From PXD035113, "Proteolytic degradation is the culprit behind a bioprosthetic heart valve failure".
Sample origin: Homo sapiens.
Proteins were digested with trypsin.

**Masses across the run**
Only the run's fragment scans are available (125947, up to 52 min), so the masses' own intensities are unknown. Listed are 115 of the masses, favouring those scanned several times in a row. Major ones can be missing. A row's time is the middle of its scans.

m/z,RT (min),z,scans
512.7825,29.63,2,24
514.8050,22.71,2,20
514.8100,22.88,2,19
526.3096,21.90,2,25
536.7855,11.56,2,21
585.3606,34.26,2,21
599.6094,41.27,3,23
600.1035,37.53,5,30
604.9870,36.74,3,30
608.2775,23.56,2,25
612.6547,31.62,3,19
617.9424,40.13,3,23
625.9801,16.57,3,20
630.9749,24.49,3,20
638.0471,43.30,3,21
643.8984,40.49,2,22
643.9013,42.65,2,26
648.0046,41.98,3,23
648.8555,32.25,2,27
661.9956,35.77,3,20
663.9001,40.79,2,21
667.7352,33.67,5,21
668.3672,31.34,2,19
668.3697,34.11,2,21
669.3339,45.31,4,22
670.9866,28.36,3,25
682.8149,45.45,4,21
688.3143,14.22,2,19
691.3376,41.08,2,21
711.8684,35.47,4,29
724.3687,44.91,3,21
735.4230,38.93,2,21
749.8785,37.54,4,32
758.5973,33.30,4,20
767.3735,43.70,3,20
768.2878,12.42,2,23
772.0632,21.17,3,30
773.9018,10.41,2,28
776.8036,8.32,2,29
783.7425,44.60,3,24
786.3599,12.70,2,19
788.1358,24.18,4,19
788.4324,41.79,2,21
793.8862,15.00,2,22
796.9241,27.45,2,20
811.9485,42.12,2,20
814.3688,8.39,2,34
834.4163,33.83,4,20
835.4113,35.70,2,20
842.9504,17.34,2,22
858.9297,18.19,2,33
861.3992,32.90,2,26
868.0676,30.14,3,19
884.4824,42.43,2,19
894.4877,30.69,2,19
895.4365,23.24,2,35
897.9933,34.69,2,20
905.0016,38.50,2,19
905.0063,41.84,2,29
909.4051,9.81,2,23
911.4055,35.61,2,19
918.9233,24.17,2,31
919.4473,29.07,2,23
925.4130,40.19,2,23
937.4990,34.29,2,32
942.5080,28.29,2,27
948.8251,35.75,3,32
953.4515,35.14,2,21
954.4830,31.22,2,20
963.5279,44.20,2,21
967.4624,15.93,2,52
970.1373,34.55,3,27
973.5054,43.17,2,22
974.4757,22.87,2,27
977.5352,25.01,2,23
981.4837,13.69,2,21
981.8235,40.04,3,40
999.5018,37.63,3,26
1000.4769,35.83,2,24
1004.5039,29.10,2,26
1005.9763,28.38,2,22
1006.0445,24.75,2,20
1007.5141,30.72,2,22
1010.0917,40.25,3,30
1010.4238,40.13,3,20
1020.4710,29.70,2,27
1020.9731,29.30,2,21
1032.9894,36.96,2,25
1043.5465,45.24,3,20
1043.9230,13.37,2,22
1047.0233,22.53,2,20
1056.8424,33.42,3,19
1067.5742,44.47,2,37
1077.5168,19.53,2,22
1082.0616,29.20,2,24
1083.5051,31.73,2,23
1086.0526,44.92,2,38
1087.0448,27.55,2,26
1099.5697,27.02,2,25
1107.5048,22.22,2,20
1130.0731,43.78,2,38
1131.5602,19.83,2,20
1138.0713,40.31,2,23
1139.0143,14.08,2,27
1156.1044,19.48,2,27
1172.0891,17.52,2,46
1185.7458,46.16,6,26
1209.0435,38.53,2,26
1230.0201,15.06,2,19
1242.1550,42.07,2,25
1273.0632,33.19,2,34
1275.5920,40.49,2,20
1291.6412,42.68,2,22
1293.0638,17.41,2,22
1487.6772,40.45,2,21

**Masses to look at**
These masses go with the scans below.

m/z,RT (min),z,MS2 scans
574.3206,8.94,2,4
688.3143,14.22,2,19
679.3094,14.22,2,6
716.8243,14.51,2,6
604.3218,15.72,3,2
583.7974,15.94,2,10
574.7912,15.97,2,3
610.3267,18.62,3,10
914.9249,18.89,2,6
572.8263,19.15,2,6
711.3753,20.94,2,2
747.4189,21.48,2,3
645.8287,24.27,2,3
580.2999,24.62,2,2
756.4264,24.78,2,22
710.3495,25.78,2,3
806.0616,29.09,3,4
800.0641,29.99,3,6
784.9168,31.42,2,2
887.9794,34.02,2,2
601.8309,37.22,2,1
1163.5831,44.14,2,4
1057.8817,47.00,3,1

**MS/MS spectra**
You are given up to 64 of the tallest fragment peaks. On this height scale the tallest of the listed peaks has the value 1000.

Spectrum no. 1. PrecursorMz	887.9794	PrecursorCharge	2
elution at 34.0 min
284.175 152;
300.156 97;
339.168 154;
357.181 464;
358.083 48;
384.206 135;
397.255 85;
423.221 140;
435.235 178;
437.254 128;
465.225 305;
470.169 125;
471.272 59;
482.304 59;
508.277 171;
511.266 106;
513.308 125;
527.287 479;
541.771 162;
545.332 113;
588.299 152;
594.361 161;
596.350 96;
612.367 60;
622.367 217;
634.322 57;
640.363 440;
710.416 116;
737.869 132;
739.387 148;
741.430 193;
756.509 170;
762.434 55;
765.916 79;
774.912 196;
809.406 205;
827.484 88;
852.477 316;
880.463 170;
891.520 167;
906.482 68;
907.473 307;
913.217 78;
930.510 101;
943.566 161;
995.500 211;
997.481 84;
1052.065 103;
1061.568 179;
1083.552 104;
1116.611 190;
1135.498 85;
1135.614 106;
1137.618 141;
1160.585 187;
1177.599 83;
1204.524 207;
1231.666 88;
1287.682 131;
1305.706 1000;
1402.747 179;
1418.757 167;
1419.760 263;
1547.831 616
Identified fragments: y2 +HK (284.175) | y3 +I (397.255) | y6 +FAF (762.434) | y8 +GS (906.482) | y10 +TQ (1135.614) | y12 +GL (1305.706) | y13 +L (1418.757) | y14 +E (1547.831) | b3 +NLE (357.181) | b5 +LG (527.287) | b6 +L (640.363) | b7 +T (741.430) | b11 (1160.585) | y11-NH3 (1231.666) | y12-H2O (1287.682) | y14-NH3²⁺ (765.916) | b3-H2O (339.168) | b6-H2O (622.367) | b10-H2O (995.500) | internal-ELG (300.156) | y13 M+1 (1419.760)
Putative peptide: NLELGLTQGSFAFIHK [99%]

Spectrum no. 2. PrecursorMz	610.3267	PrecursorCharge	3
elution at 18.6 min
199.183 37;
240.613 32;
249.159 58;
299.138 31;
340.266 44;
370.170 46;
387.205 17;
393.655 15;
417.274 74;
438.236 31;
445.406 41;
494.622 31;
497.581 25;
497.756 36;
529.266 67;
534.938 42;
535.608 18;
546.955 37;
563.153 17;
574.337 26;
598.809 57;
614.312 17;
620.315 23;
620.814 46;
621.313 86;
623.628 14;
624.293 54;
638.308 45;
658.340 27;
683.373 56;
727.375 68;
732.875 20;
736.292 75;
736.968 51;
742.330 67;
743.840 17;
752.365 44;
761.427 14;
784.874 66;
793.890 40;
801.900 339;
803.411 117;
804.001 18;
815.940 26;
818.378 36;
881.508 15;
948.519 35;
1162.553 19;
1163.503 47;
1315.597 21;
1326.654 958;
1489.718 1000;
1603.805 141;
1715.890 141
Identified fragments: y7 (727.375) | y11²⁺ (620.315) | y12 +S (1326.654) | y13 +Y (1489.718) | y14²⁺ +I (801.900) | y14³⁺ (534.938) | y15 +L (1715.890) | y3-NH3 (370.170) | y9-NH3²⁺ (497.756) | a2 (199.183) | internal-PSGVP (438.236)
Putative peptide: LLIYSNNQRPSGVPDR [90%]

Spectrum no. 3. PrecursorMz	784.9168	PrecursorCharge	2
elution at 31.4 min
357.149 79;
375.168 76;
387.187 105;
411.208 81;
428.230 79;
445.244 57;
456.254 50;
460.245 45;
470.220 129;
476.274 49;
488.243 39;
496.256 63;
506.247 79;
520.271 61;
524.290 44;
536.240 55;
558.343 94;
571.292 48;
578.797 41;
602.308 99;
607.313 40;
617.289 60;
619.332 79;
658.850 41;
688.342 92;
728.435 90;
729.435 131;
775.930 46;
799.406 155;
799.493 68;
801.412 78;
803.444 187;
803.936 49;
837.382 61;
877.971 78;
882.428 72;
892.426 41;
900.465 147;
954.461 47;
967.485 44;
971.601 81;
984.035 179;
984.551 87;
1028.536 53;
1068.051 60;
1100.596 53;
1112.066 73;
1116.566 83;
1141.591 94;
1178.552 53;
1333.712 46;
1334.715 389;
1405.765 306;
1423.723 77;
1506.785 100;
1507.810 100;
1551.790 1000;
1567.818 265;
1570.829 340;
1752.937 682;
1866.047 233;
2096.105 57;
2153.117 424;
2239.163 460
Identified fragments: y4 (476.274) | y6 +HW (799.406) | y7 +T (900.465) | y8 +Q (1028.536) | y9 +L (1141.591) | b3 +QWL (428.230) | y8-NH3²⁺ (506.247) | y10-NH3²⁺ (619.332) | y11-NH3 (1423.723) | b3-NH3 (411.208) | b4-NH3 (524.290) | b7-H2O²⁺ (445.244)
Putative peptide: QWLLQTHWTLDK [90%]
Probably co-isolated: ISGETIFVTAPHEATAGIIGVNR (3+), giving b4 (387.187) | y13 (1334.715) | y14 (1405.765) | y17 (1752.937)

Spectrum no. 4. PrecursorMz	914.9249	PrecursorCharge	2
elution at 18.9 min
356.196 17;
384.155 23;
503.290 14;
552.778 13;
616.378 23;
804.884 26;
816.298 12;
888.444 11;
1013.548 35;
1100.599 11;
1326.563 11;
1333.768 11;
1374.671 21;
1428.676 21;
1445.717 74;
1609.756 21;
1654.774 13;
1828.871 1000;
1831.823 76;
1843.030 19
Identified fragments: y4 (503.290) | y5 +I (616.378) | y8 +PHY (1013.548) | y9 +S (1100.599) | y12 +GGC(cam) (1374.671) | y13 +A (1445.717) | y14²⁺ +Y (804.884) | b2 +(cam)-YY (384.155) | b7 (816.298) | b11 (1326.563) | y13-NH3 (1428.676)
Putative peptide: (cam)-YYAGGC(cam)SPHYILNTR [85%]

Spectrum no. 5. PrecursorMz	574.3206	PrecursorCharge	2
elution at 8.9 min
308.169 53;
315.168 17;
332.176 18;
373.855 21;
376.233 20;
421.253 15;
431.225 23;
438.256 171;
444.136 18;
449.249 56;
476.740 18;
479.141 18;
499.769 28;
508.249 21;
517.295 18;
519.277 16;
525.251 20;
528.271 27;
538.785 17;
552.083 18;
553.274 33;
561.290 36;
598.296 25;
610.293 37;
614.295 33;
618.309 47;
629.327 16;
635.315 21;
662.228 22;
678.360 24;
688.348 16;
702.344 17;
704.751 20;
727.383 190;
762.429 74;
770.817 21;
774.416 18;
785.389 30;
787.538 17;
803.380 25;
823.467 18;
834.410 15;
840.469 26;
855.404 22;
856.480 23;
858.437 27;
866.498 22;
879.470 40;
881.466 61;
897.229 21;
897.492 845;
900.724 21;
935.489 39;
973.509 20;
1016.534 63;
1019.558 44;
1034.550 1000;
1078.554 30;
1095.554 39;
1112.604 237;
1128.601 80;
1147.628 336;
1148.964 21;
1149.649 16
Identified fragments: y5 (614.295) | y6 +L (727.383) | y7 +I (840.469) | y8 +G (897.492) | y8²⁺ (449.249) | y9 +H (1034.550) | b3 +IHG (308.169) | b4 +I (421.253) | b9 (973.509) | y8-H2O (879.470) | y9-H2O (1016.534) | p (1147.628) | internal-LSN (315.168)
Putative peptide: IHGILSNTHR [99%]

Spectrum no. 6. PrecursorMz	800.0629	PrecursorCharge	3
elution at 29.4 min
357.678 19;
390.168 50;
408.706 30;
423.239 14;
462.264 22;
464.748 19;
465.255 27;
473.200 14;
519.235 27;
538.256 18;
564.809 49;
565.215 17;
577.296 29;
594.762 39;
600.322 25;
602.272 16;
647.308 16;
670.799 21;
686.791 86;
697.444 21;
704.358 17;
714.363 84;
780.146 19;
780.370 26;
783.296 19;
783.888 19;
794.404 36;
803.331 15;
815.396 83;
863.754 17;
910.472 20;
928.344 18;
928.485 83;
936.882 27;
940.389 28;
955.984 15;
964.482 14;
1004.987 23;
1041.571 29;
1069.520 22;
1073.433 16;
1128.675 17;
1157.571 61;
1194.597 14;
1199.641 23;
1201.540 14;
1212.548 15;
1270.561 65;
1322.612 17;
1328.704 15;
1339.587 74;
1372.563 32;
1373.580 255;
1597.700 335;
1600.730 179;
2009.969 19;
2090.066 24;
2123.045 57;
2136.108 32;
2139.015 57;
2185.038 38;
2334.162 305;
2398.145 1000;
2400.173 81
Identified fragments: y4 (462.264) | y5 +D (577.296) | y6 +H (714.363) | y6²⁺ (357.678) | y7 +T (815.396) | y8 +L (928.485) | y8²⁺ (464.748) | y9 +I (1041.571) | y10²⁺ +S (564.809) | y11 +A (1199.641) | y11²⁺ (600.322) | y12 +E (1328.704) | y17²⁺ (1004.987) | y18²⁺ +E (1069.520) | b3 +M(ox)LE (390.168) | b10 (1270.561) | y8-H2O (910.472) | b11-H2O (1339.587) | b11-NH3²⁺ (670.799) | b13-NH3²⁺ (783.888)
Putative peptide: M(ox)LEEIM(ox)KYEASILTHDSSIR [99%]

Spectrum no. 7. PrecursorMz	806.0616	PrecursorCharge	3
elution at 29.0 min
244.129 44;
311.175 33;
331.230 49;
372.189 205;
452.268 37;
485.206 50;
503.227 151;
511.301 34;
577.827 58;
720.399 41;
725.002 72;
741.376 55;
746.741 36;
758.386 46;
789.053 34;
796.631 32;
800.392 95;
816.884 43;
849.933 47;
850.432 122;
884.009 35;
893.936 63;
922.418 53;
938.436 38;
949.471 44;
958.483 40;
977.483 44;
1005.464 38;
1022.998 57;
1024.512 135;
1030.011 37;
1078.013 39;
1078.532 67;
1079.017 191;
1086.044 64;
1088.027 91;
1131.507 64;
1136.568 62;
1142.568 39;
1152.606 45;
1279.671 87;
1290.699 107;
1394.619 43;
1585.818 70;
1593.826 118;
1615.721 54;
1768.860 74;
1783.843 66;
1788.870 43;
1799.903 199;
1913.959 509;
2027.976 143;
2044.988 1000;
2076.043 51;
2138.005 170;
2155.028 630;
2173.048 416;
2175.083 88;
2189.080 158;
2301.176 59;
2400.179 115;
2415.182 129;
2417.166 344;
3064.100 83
Identified fragments: y3 +ALK (331.230) | y15²⁺ (849.933) | y16 +T (1799.903) | y17 +N (1913.959) | y18 +M (2044.988) | y18²⁺ (1022.998) | y19 +Q (2173.048) | y20²⁺ +V (1136.568) | b3 +SGV (244.129) | b4 +Q (372.189) | b5 +M (503.227) | y18-NH3 (2027.976) | y19-H2O (2155.028) | y19-H2O²⁺ (1078.013) | p-NH3³⁺ (800.392)
Putative peptide: SGVQMNTNFFHESGLEAHVALK [90%]

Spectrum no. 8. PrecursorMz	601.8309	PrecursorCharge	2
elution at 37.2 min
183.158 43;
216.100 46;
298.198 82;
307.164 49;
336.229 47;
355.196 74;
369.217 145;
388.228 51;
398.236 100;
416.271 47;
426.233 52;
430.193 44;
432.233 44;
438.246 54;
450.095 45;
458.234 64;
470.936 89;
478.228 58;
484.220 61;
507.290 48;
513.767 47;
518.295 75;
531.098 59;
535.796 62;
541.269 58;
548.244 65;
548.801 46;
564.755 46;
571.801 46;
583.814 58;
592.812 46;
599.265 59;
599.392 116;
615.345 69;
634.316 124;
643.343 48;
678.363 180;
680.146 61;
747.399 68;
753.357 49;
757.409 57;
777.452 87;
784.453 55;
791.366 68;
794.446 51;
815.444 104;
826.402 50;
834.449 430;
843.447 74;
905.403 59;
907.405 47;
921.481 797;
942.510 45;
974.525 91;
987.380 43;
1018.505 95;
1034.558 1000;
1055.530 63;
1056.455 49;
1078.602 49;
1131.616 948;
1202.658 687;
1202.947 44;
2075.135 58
Identified fragments: y5 (678.363) | y7 +GV (834.449) | y8 +S (921.481) | y9 +L (1034.558) | y10 +P (1131.616) | b4 (369.217) | b5 +G (426.233) | b6-H2O (507.290) | p (1202.658) | internal-PLSG (355.196)
Putative peptide: APLSGVDFQLR [99%]

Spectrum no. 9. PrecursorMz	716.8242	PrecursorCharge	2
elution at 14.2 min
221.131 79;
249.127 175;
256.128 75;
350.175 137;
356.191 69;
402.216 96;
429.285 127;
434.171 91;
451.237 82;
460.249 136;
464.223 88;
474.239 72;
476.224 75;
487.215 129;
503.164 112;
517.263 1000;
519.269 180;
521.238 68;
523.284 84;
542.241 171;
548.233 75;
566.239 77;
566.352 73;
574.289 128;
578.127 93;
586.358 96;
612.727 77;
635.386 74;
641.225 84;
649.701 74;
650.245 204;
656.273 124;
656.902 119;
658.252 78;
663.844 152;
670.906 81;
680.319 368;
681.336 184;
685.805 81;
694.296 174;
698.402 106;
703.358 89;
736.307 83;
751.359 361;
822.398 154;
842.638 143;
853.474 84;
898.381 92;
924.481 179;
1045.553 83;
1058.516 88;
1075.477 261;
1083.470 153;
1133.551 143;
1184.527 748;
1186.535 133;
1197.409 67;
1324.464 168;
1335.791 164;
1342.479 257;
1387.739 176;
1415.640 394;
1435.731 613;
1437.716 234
Identified fragments: y4 (517.263) | y5 +Y (680.319) | y6 +A (751.359) | y7 +A (822.398) | y9 +C(cam)T (1083.470) | y9²⁺ (542.241) | y10 +T (1184.527) | b2 +TF (249.127) | b3 +T (350.175) | b8-H2O (898.381) | a2 (221.131) | internal-TC(cam)TA (434.171)
Putative peptide: TFTC(cam)TAAYPE(cam)SK [60%] or TFTC(cam)TAAYPESK(cam) [15%]

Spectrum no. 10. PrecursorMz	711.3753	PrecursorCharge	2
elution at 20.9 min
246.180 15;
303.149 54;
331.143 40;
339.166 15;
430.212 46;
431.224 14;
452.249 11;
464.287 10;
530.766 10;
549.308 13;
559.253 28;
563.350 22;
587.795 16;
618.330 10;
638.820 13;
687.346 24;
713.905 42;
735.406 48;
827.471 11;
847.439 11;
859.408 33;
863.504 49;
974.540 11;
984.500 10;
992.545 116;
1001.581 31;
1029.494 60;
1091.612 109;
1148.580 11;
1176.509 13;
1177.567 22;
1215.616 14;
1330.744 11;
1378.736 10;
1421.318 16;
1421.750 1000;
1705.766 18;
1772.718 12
Identified fragments: y2 +VK (246.180) | y4 +AF (464.287) | y5 +V (563.350) | y7 +GD (735.406) | y8 +K (863.504) | y9 +E (992.545) | y10 +V (1091.612) | b2 +(cam)-C(cam)L (331.143) | b3 +V (430.212) | b4 +E (559.253) | b5 +K (687.346) | b7 +GD (859.408) | b9 +VA (1029.494) | y9-H2O (974.540) | a2 (303.149) | p (1421.750)
Putative peptide: (cam)-C(cam)LVEKGDVAFVK [70%]

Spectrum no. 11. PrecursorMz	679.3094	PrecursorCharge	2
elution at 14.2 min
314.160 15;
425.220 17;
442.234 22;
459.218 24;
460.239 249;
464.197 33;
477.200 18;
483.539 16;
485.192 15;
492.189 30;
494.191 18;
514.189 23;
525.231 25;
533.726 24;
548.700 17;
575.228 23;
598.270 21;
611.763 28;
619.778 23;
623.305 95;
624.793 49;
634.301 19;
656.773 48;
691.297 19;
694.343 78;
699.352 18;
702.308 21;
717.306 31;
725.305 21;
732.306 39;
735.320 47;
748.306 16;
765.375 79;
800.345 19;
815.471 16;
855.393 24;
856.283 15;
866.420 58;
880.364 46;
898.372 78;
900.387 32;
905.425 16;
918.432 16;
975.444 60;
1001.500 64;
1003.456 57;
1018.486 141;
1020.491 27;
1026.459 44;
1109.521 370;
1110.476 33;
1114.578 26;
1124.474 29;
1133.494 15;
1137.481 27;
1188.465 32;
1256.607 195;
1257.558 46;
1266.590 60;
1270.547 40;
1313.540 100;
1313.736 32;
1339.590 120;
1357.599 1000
Identified fragments: y4 (460.239) | y5 +Y (623.305) | y6 +A (694.343) | y7 +A (765.375) | y8 +T (866.420) | y9 +C(cam) (1026.459) | b4 (492.189) | b7 +TAA (735.320) | b8 +Y (898.372) | b10 +PE (1124.474) | y4-H2O (442.234) | y10-NH3 (1110.476) | y11-NH3 (1257.558) | b5-H2O (575.228) | b7-H2O (717.306) | b8-H2O (880.364) | a4 (464.197) | internal-YPES (477.200)
Putative peptide: T(-h2o)FTC(cam)TAAYPESK [75%] or TFT(-h2o)C(cam)TAAYPESK [15%]

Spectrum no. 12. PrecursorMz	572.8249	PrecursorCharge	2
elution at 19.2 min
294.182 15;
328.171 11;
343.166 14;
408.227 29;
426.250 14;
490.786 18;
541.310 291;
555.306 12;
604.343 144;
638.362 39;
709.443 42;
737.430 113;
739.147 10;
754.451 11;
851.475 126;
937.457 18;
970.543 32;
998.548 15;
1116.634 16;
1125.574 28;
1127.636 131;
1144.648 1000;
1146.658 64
Identified fragments: y2 +FK (294.182) | y3 +N (408.227) | y5 +PV (604.343) | b4 (541.310) | b5 +P (638.362) | b6 +V (737.430) | b7 +N (851.475) | b8 +F (998.548) | a8 (970.543) | p (1144.648)
Putative peptide: (cam)-LRVDPVNFK [45%] or LRVD(cam)PVNFK [15%]

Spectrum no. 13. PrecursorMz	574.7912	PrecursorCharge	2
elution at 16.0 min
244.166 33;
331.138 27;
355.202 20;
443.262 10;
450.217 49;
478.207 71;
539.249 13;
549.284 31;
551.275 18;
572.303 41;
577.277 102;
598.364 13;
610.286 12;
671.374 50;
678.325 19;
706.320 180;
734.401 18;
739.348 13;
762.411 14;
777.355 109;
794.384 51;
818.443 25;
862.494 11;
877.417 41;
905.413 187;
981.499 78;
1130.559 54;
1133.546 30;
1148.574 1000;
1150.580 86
Identified fragments: no ion series assigned
Putative peptide: unknown

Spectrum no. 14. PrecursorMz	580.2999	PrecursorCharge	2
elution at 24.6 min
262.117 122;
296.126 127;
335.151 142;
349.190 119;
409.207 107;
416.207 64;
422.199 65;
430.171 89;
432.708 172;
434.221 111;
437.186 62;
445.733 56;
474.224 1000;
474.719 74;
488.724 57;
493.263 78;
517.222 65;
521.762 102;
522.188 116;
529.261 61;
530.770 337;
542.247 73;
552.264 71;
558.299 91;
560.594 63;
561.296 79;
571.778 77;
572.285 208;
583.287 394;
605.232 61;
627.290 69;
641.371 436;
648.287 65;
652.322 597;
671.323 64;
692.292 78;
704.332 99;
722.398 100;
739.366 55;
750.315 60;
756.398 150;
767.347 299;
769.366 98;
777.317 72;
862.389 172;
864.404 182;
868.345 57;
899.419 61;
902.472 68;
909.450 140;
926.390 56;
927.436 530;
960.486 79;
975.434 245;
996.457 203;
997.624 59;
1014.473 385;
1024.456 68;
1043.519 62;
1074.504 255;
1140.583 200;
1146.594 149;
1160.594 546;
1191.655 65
Identified fragments: y2 +C(cam)R (335.151) | y3 +V (434.221) | y5 +AF (652.322) | y6 +D (767.347) | y7 +P (864.404) | y7²⁺ (432.708) | y8²⁺ +T(-h2o) (474.224) | y9²⁺ +L (530.770) | y3-H2O (416.207) | y6-NH3 (750.315) | y9-H2O²⁺ (521.762) | b6-H2O (561.296) | p-NH3²⁺ (571.778) | internal-T(-h2o)PD (296.126) | internal-LT(-h2o)PD (409.207)
Putative peptide: VLT(-h2o)PDAFVC(cam)R [90%]

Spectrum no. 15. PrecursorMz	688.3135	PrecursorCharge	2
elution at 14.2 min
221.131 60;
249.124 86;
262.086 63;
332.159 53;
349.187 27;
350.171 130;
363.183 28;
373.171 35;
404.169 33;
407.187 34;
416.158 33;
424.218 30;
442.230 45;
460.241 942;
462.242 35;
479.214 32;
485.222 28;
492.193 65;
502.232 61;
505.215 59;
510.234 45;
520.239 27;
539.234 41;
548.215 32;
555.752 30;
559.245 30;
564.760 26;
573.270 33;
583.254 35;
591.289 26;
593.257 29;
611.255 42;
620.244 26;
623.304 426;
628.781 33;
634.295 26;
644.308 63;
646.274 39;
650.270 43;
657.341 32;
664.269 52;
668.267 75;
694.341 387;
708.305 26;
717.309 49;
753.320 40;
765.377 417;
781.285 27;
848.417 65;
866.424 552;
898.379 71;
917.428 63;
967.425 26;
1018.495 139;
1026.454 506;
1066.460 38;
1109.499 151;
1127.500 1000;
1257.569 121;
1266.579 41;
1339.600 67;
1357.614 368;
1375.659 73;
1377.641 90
Identified fragments: y3 +ESK (363.183) | y4 +P (460.241) | y5 +Y (623.304) | y6 +A (694.341) | y7 +A (765.377) | y8 +T (866.424) | y9 +C(cam) (1026.454) | y10 +T (1127.500) | b2 +TF (249.124) | b3 +T (350.171) | b5 +C(cam)T (611.255) | b7 +AA (753.320) | y4-H2O (442.230) | y8-H2O (848.417) | y9-NH3²⁺ (505.215) | y10-H2O (1109.499) | y11-H2O²⁺ (628.781) | b3-H2O (332.159) | b4-H2O (492.193) | b6-H2O (664.269) | b8-H2O (898.379) | a2 (221.131) | a5 (583.254) | internal-TC(cam) (262.086)
Putative peptide: TFTC(cam)TAAYPESK [99%]

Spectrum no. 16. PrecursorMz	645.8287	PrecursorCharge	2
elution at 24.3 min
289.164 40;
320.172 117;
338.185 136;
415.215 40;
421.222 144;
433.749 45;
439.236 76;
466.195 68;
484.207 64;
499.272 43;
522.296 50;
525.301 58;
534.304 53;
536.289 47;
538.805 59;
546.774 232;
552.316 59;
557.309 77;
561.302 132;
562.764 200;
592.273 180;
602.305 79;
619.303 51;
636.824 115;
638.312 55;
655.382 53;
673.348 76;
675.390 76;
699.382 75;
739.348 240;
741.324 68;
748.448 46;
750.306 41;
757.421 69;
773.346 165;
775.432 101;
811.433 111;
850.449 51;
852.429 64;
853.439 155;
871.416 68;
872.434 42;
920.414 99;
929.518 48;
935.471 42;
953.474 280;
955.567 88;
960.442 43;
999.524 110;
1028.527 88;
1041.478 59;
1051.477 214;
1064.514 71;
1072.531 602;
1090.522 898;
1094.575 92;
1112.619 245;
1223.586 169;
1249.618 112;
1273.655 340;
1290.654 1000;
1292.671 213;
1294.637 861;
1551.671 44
Identified fragments: y5 (592.273) | y6 +F (739.348) | y7 +L (852.429) | y8 +T (953.474) | y9 +H (1090.522) | y10²⁺ +L (602.305) | b3 +SLH (338.185) | b4 +T (439.236) | b5 +L (552.316) | b6 +F (699.382) | b8 +GD (871.416) | b9 +K (999.524) | b10 +L (1112.619) | y8-H2O (935.471) | y9-H2O (1072.531) | b3-H2O (320.172) | b4-H2O (421.222) | b5-H2O (534.304) | p-H2O²⁺ (636.824) | p (1290.654)
Putative peptide: SLHTLFGDKLC(cam) [99%]

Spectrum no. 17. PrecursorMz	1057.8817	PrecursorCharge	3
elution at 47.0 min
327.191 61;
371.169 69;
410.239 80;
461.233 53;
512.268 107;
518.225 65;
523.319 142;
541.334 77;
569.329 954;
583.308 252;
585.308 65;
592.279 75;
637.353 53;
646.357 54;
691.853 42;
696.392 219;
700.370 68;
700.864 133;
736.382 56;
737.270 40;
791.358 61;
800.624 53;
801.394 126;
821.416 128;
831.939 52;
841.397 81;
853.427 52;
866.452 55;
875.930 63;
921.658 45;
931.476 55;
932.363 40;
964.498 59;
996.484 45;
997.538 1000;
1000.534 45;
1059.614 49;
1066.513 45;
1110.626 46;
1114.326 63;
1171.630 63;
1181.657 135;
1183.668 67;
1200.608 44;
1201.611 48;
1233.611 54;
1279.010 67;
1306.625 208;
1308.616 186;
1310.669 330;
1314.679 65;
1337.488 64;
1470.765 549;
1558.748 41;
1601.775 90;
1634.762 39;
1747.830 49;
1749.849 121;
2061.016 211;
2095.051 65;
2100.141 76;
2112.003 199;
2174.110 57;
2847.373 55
Identified fragments: y5 (569.329) | y9 (997.538) | y10 +I (1110.626) | y11 +A (1181.657) | b5 (541.334) | b11 (1200.608) | b16 (1601.775) | b16²⁺ (801.394) | b18²⁺ +FL (931.476) | b4-H2O (410.239) | b5-H2O (523.319) | b11 M+1 (1201.611)
Putative peptide: (carb)-AVLTIDEKGTEAAGAMFLEAIPMSIPPEVK [35%]

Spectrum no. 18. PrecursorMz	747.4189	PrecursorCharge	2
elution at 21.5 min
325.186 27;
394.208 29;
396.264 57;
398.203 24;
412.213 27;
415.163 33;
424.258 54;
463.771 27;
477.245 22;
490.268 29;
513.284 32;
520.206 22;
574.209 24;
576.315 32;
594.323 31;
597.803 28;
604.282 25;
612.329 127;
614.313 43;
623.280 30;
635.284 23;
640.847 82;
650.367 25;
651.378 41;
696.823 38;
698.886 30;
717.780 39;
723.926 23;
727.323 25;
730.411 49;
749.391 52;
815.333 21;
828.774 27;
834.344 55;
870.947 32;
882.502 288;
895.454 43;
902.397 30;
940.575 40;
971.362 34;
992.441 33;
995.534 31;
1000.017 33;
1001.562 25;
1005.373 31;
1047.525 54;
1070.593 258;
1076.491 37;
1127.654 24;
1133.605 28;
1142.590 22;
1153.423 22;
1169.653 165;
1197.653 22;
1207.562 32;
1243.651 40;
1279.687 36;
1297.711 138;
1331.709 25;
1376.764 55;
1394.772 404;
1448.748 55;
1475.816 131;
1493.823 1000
Identified fragments: y4 (490.268) | y9 (1001.562) | y10 +S(-h2o) (1070.593) | y11 +V (1169.653) | y12 +Q (1297.711) | y13 +P (1394.772) | b3 +VPQ (325.186) | b4 +V (424.258) | b6 +S(-h2o)T (594.323) | b11 (1133.605) | y8-H2O (882.502) | y12-H2O (1279.687) | y12-NH3²⁺ (640.847) | y13-H2O (1376.764) | b6-H2O (576.315) | p (1493.823) | internal-PQVS(-h2o) (394.208) | internal-QVS(-h2o)T (398.203)
Putative peptide: VPQVS(-h2o)TPTLVEVSR [50%] or VPQVSTPT(-h2o)LVEVSR [25%]

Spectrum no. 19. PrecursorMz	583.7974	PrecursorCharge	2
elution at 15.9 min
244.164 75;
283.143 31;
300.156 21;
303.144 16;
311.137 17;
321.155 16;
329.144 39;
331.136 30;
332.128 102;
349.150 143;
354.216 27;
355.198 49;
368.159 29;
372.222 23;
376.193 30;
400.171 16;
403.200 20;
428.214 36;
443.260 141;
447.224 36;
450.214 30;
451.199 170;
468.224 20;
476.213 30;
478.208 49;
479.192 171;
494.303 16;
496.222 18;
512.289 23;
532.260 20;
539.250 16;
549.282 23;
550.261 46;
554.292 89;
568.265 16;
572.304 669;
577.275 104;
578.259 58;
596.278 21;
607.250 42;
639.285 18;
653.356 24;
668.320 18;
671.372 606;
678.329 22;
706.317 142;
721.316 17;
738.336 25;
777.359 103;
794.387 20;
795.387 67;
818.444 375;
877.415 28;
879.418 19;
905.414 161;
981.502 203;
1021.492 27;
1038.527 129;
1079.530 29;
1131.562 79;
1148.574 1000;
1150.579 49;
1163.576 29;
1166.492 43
Identified fragments: y2 +PK (244.164) | y3 +Q (372.222) | y4 +A (443.260) | y5 +E (572.304) | y6 +V (671.372) | y7 +F (818.444) | y8 +Y (981.502) | y9 +G (1038.527) | b3 +QGY (349.150) | b4 +F (496.222) | y3-H2O (354.216) | y3-NH3 (355.198) | y5-H2O (554.292) | y6-H2O (653.356) | y9-NH3 (1021.492) | b3-H2O (331.136) | b3-NH3 (332.128) | b4-H2O (478.208) | b4-NH3 (479.192) | b5-H2O (577.275) | b5-NH3 (578.259) | b6-H2O (706.317) | b7-H2O (777.359) | b8-H2O (905.414) | a3 (321.155) | a4 (468.224) | internal-YF-CO (283.143) | internal-VEA (300.156) | internal-YF (311.137) | internal-EAQ (329.144) | internal-GYF (368.159) | internal-VEAQ (428.214) | internal-FVEA (447.224) | internal-YFVE (539.250)
Putative peptide: QGYFVEAQPK [99%]

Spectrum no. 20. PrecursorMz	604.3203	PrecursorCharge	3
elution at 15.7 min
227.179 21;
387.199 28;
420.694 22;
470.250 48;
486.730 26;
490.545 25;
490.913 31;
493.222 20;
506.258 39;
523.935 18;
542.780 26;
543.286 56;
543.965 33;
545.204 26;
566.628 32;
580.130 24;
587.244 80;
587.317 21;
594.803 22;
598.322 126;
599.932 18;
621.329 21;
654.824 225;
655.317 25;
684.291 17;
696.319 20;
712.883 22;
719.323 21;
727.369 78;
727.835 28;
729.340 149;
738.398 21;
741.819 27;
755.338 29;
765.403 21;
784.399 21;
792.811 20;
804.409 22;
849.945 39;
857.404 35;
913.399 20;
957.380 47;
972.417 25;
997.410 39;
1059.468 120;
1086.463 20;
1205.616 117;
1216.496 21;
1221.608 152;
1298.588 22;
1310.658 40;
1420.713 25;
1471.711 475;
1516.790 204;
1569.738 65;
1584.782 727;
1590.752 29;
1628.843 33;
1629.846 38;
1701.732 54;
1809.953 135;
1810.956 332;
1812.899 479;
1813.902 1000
Identified fragments: no ion series assigned
Putative peptide: no reliable match

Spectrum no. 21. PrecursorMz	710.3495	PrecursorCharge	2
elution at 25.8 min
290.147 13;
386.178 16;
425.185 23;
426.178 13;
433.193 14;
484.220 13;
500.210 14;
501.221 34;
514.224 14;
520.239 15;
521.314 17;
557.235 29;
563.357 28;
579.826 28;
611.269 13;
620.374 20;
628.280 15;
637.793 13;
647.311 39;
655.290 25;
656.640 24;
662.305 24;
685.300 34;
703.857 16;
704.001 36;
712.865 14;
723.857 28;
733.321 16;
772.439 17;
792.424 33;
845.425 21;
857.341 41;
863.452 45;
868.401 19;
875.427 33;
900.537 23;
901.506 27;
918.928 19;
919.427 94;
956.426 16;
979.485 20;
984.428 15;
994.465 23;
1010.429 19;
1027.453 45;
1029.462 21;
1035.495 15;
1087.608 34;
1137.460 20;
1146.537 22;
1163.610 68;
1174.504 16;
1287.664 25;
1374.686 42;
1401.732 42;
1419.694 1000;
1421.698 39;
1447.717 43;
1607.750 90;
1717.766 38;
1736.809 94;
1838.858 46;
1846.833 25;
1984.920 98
Identified fragments: y5 (563.357) | b4 (500.210) | b6 +NA (685.300) | b8 +GD (857.341) | b9 +V (956.426) | b10 +A (1027.453) | b11 +F (1174.504) | b10-NH3 (1010.429) | p (1419.694)
Putative peptide: (+26)-C(cam)LAENAGDVAFVK [35%]

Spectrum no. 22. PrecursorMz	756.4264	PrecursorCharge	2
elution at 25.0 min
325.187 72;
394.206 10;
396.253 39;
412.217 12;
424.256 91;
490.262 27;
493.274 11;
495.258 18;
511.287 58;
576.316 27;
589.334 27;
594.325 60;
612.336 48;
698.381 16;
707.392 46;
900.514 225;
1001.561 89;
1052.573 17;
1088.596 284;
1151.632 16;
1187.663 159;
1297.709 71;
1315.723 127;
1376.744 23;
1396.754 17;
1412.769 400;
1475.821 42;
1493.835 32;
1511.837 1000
Identified fragments: y4 (490.262) | y5 +V (589.334) | y8 +PTL (900.514) | y9 +T (1001.561) | y10 +S (1088.596) | y11 +V (1187.663) | y12 +Q (1315.723) | y13 +P (1412.769) | b3 +VPQ (325.187) | b4 +V (424.256) | b5 +S (511.287) | b6 +T (612.336) | b11 (1151.632) | y12-H2O (1297.709) | y13-NH3²⁺ (698.381) | b5-H2O (493.274) | p (1511.837) | internal-PQVS (412.217)
Putative peptide: VPQVSTPTLVEVSR [99%]

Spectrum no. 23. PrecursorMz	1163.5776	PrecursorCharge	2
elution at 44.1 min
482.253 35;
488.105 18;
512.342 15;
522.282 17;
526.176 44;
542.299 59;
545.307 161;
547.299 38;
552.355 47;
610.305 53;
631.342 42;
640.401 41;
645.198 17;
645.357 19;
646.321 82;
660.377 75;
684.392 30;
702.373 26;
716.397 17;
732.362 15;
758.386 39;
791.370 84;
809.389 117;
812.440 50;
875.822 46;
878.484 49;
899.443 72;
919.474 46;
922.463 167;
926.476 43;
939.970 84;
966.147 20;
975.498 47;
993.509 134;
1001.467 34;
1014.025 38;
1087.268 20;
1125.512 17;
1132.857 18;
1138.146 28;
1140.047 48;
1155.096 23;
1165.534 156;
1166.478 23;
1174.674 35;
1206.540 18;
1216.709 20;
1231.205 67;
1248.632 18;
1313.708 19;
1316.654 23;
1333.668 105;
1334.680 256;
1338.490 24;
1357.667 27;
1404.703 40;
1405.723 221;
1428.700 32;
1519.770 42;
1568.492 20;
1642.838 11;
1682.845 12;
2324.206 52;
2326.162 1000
Identified fragments: y5 (545.307) | y12 (1333.668) | y13 +A (1404.703) | b6 (646.321) | b7 +Y (809.389) | b8 +I (922.463) | b9 +A (993.509) | b12 +PLM (1334.680) | b13 +A (1405.723) | b14 +N (1519.770) | b7-H2O (791.370) | b9-H2O (975.498) | b12-H2O (1316.654) | p (2326.162)
Putative peptide: MLTATQYIAPLMANFDPSVSR [90%]

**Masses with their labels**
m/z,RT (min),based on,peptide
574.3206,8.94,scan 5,IHGILSNTHR
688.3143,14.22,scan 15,TFTC(cam)TAAYPESK
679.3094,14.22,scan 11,T(-h2o)FTC(cam)TAAYPESK (site uncertain)
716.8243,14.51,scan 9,TFTC(cam)TAAYPE(cam)SK (uncertain)
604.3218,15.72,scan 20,unknown
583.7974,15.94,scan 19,QGYFVEAQPK
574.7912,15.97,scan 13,unknown
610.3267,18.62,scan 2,LLIYSNNQRPSGVPDR
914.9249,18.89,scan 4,(cam)-YYAGGC(cam)SPHYILNTR
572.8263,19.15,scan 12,(cam)-LRVDPVNFK (only a guess)
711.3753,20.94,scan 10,(cam)-C(cam)LVEKGDVAFVK (uncertain)
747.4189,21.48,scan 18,VPQVS(-h2o)TPTLVEVSR (uncertain)
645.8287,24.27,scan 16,SLHTLFGDKLC(cam)
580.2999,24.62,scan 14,VLT(-h2o)PDAFVC(cam)R
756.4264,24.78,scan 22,VPQVSTPTLVEVSR
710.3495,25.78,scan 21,(+26)-C(cam)LAENAGDVAFVK (only a guess)
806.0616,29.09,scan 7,SGVQMNTNFFHESGLEAHVALK
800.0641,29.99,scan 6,M(ox)LEEIM(ox)KYEASILTHDSSIR
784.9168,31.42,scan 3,QWLLQTHWTLDK
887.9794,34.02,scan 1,NLELGLTQGSFAFIHK
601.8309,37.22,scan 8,APLSGVDFQLR
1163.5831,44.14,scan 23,MLTATQYIAPLMANFDPSVSR
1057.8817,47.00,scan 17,(carb)-AVLTIDEKGTEAAGAMFLEAIPMSIPPEVK (only a guess)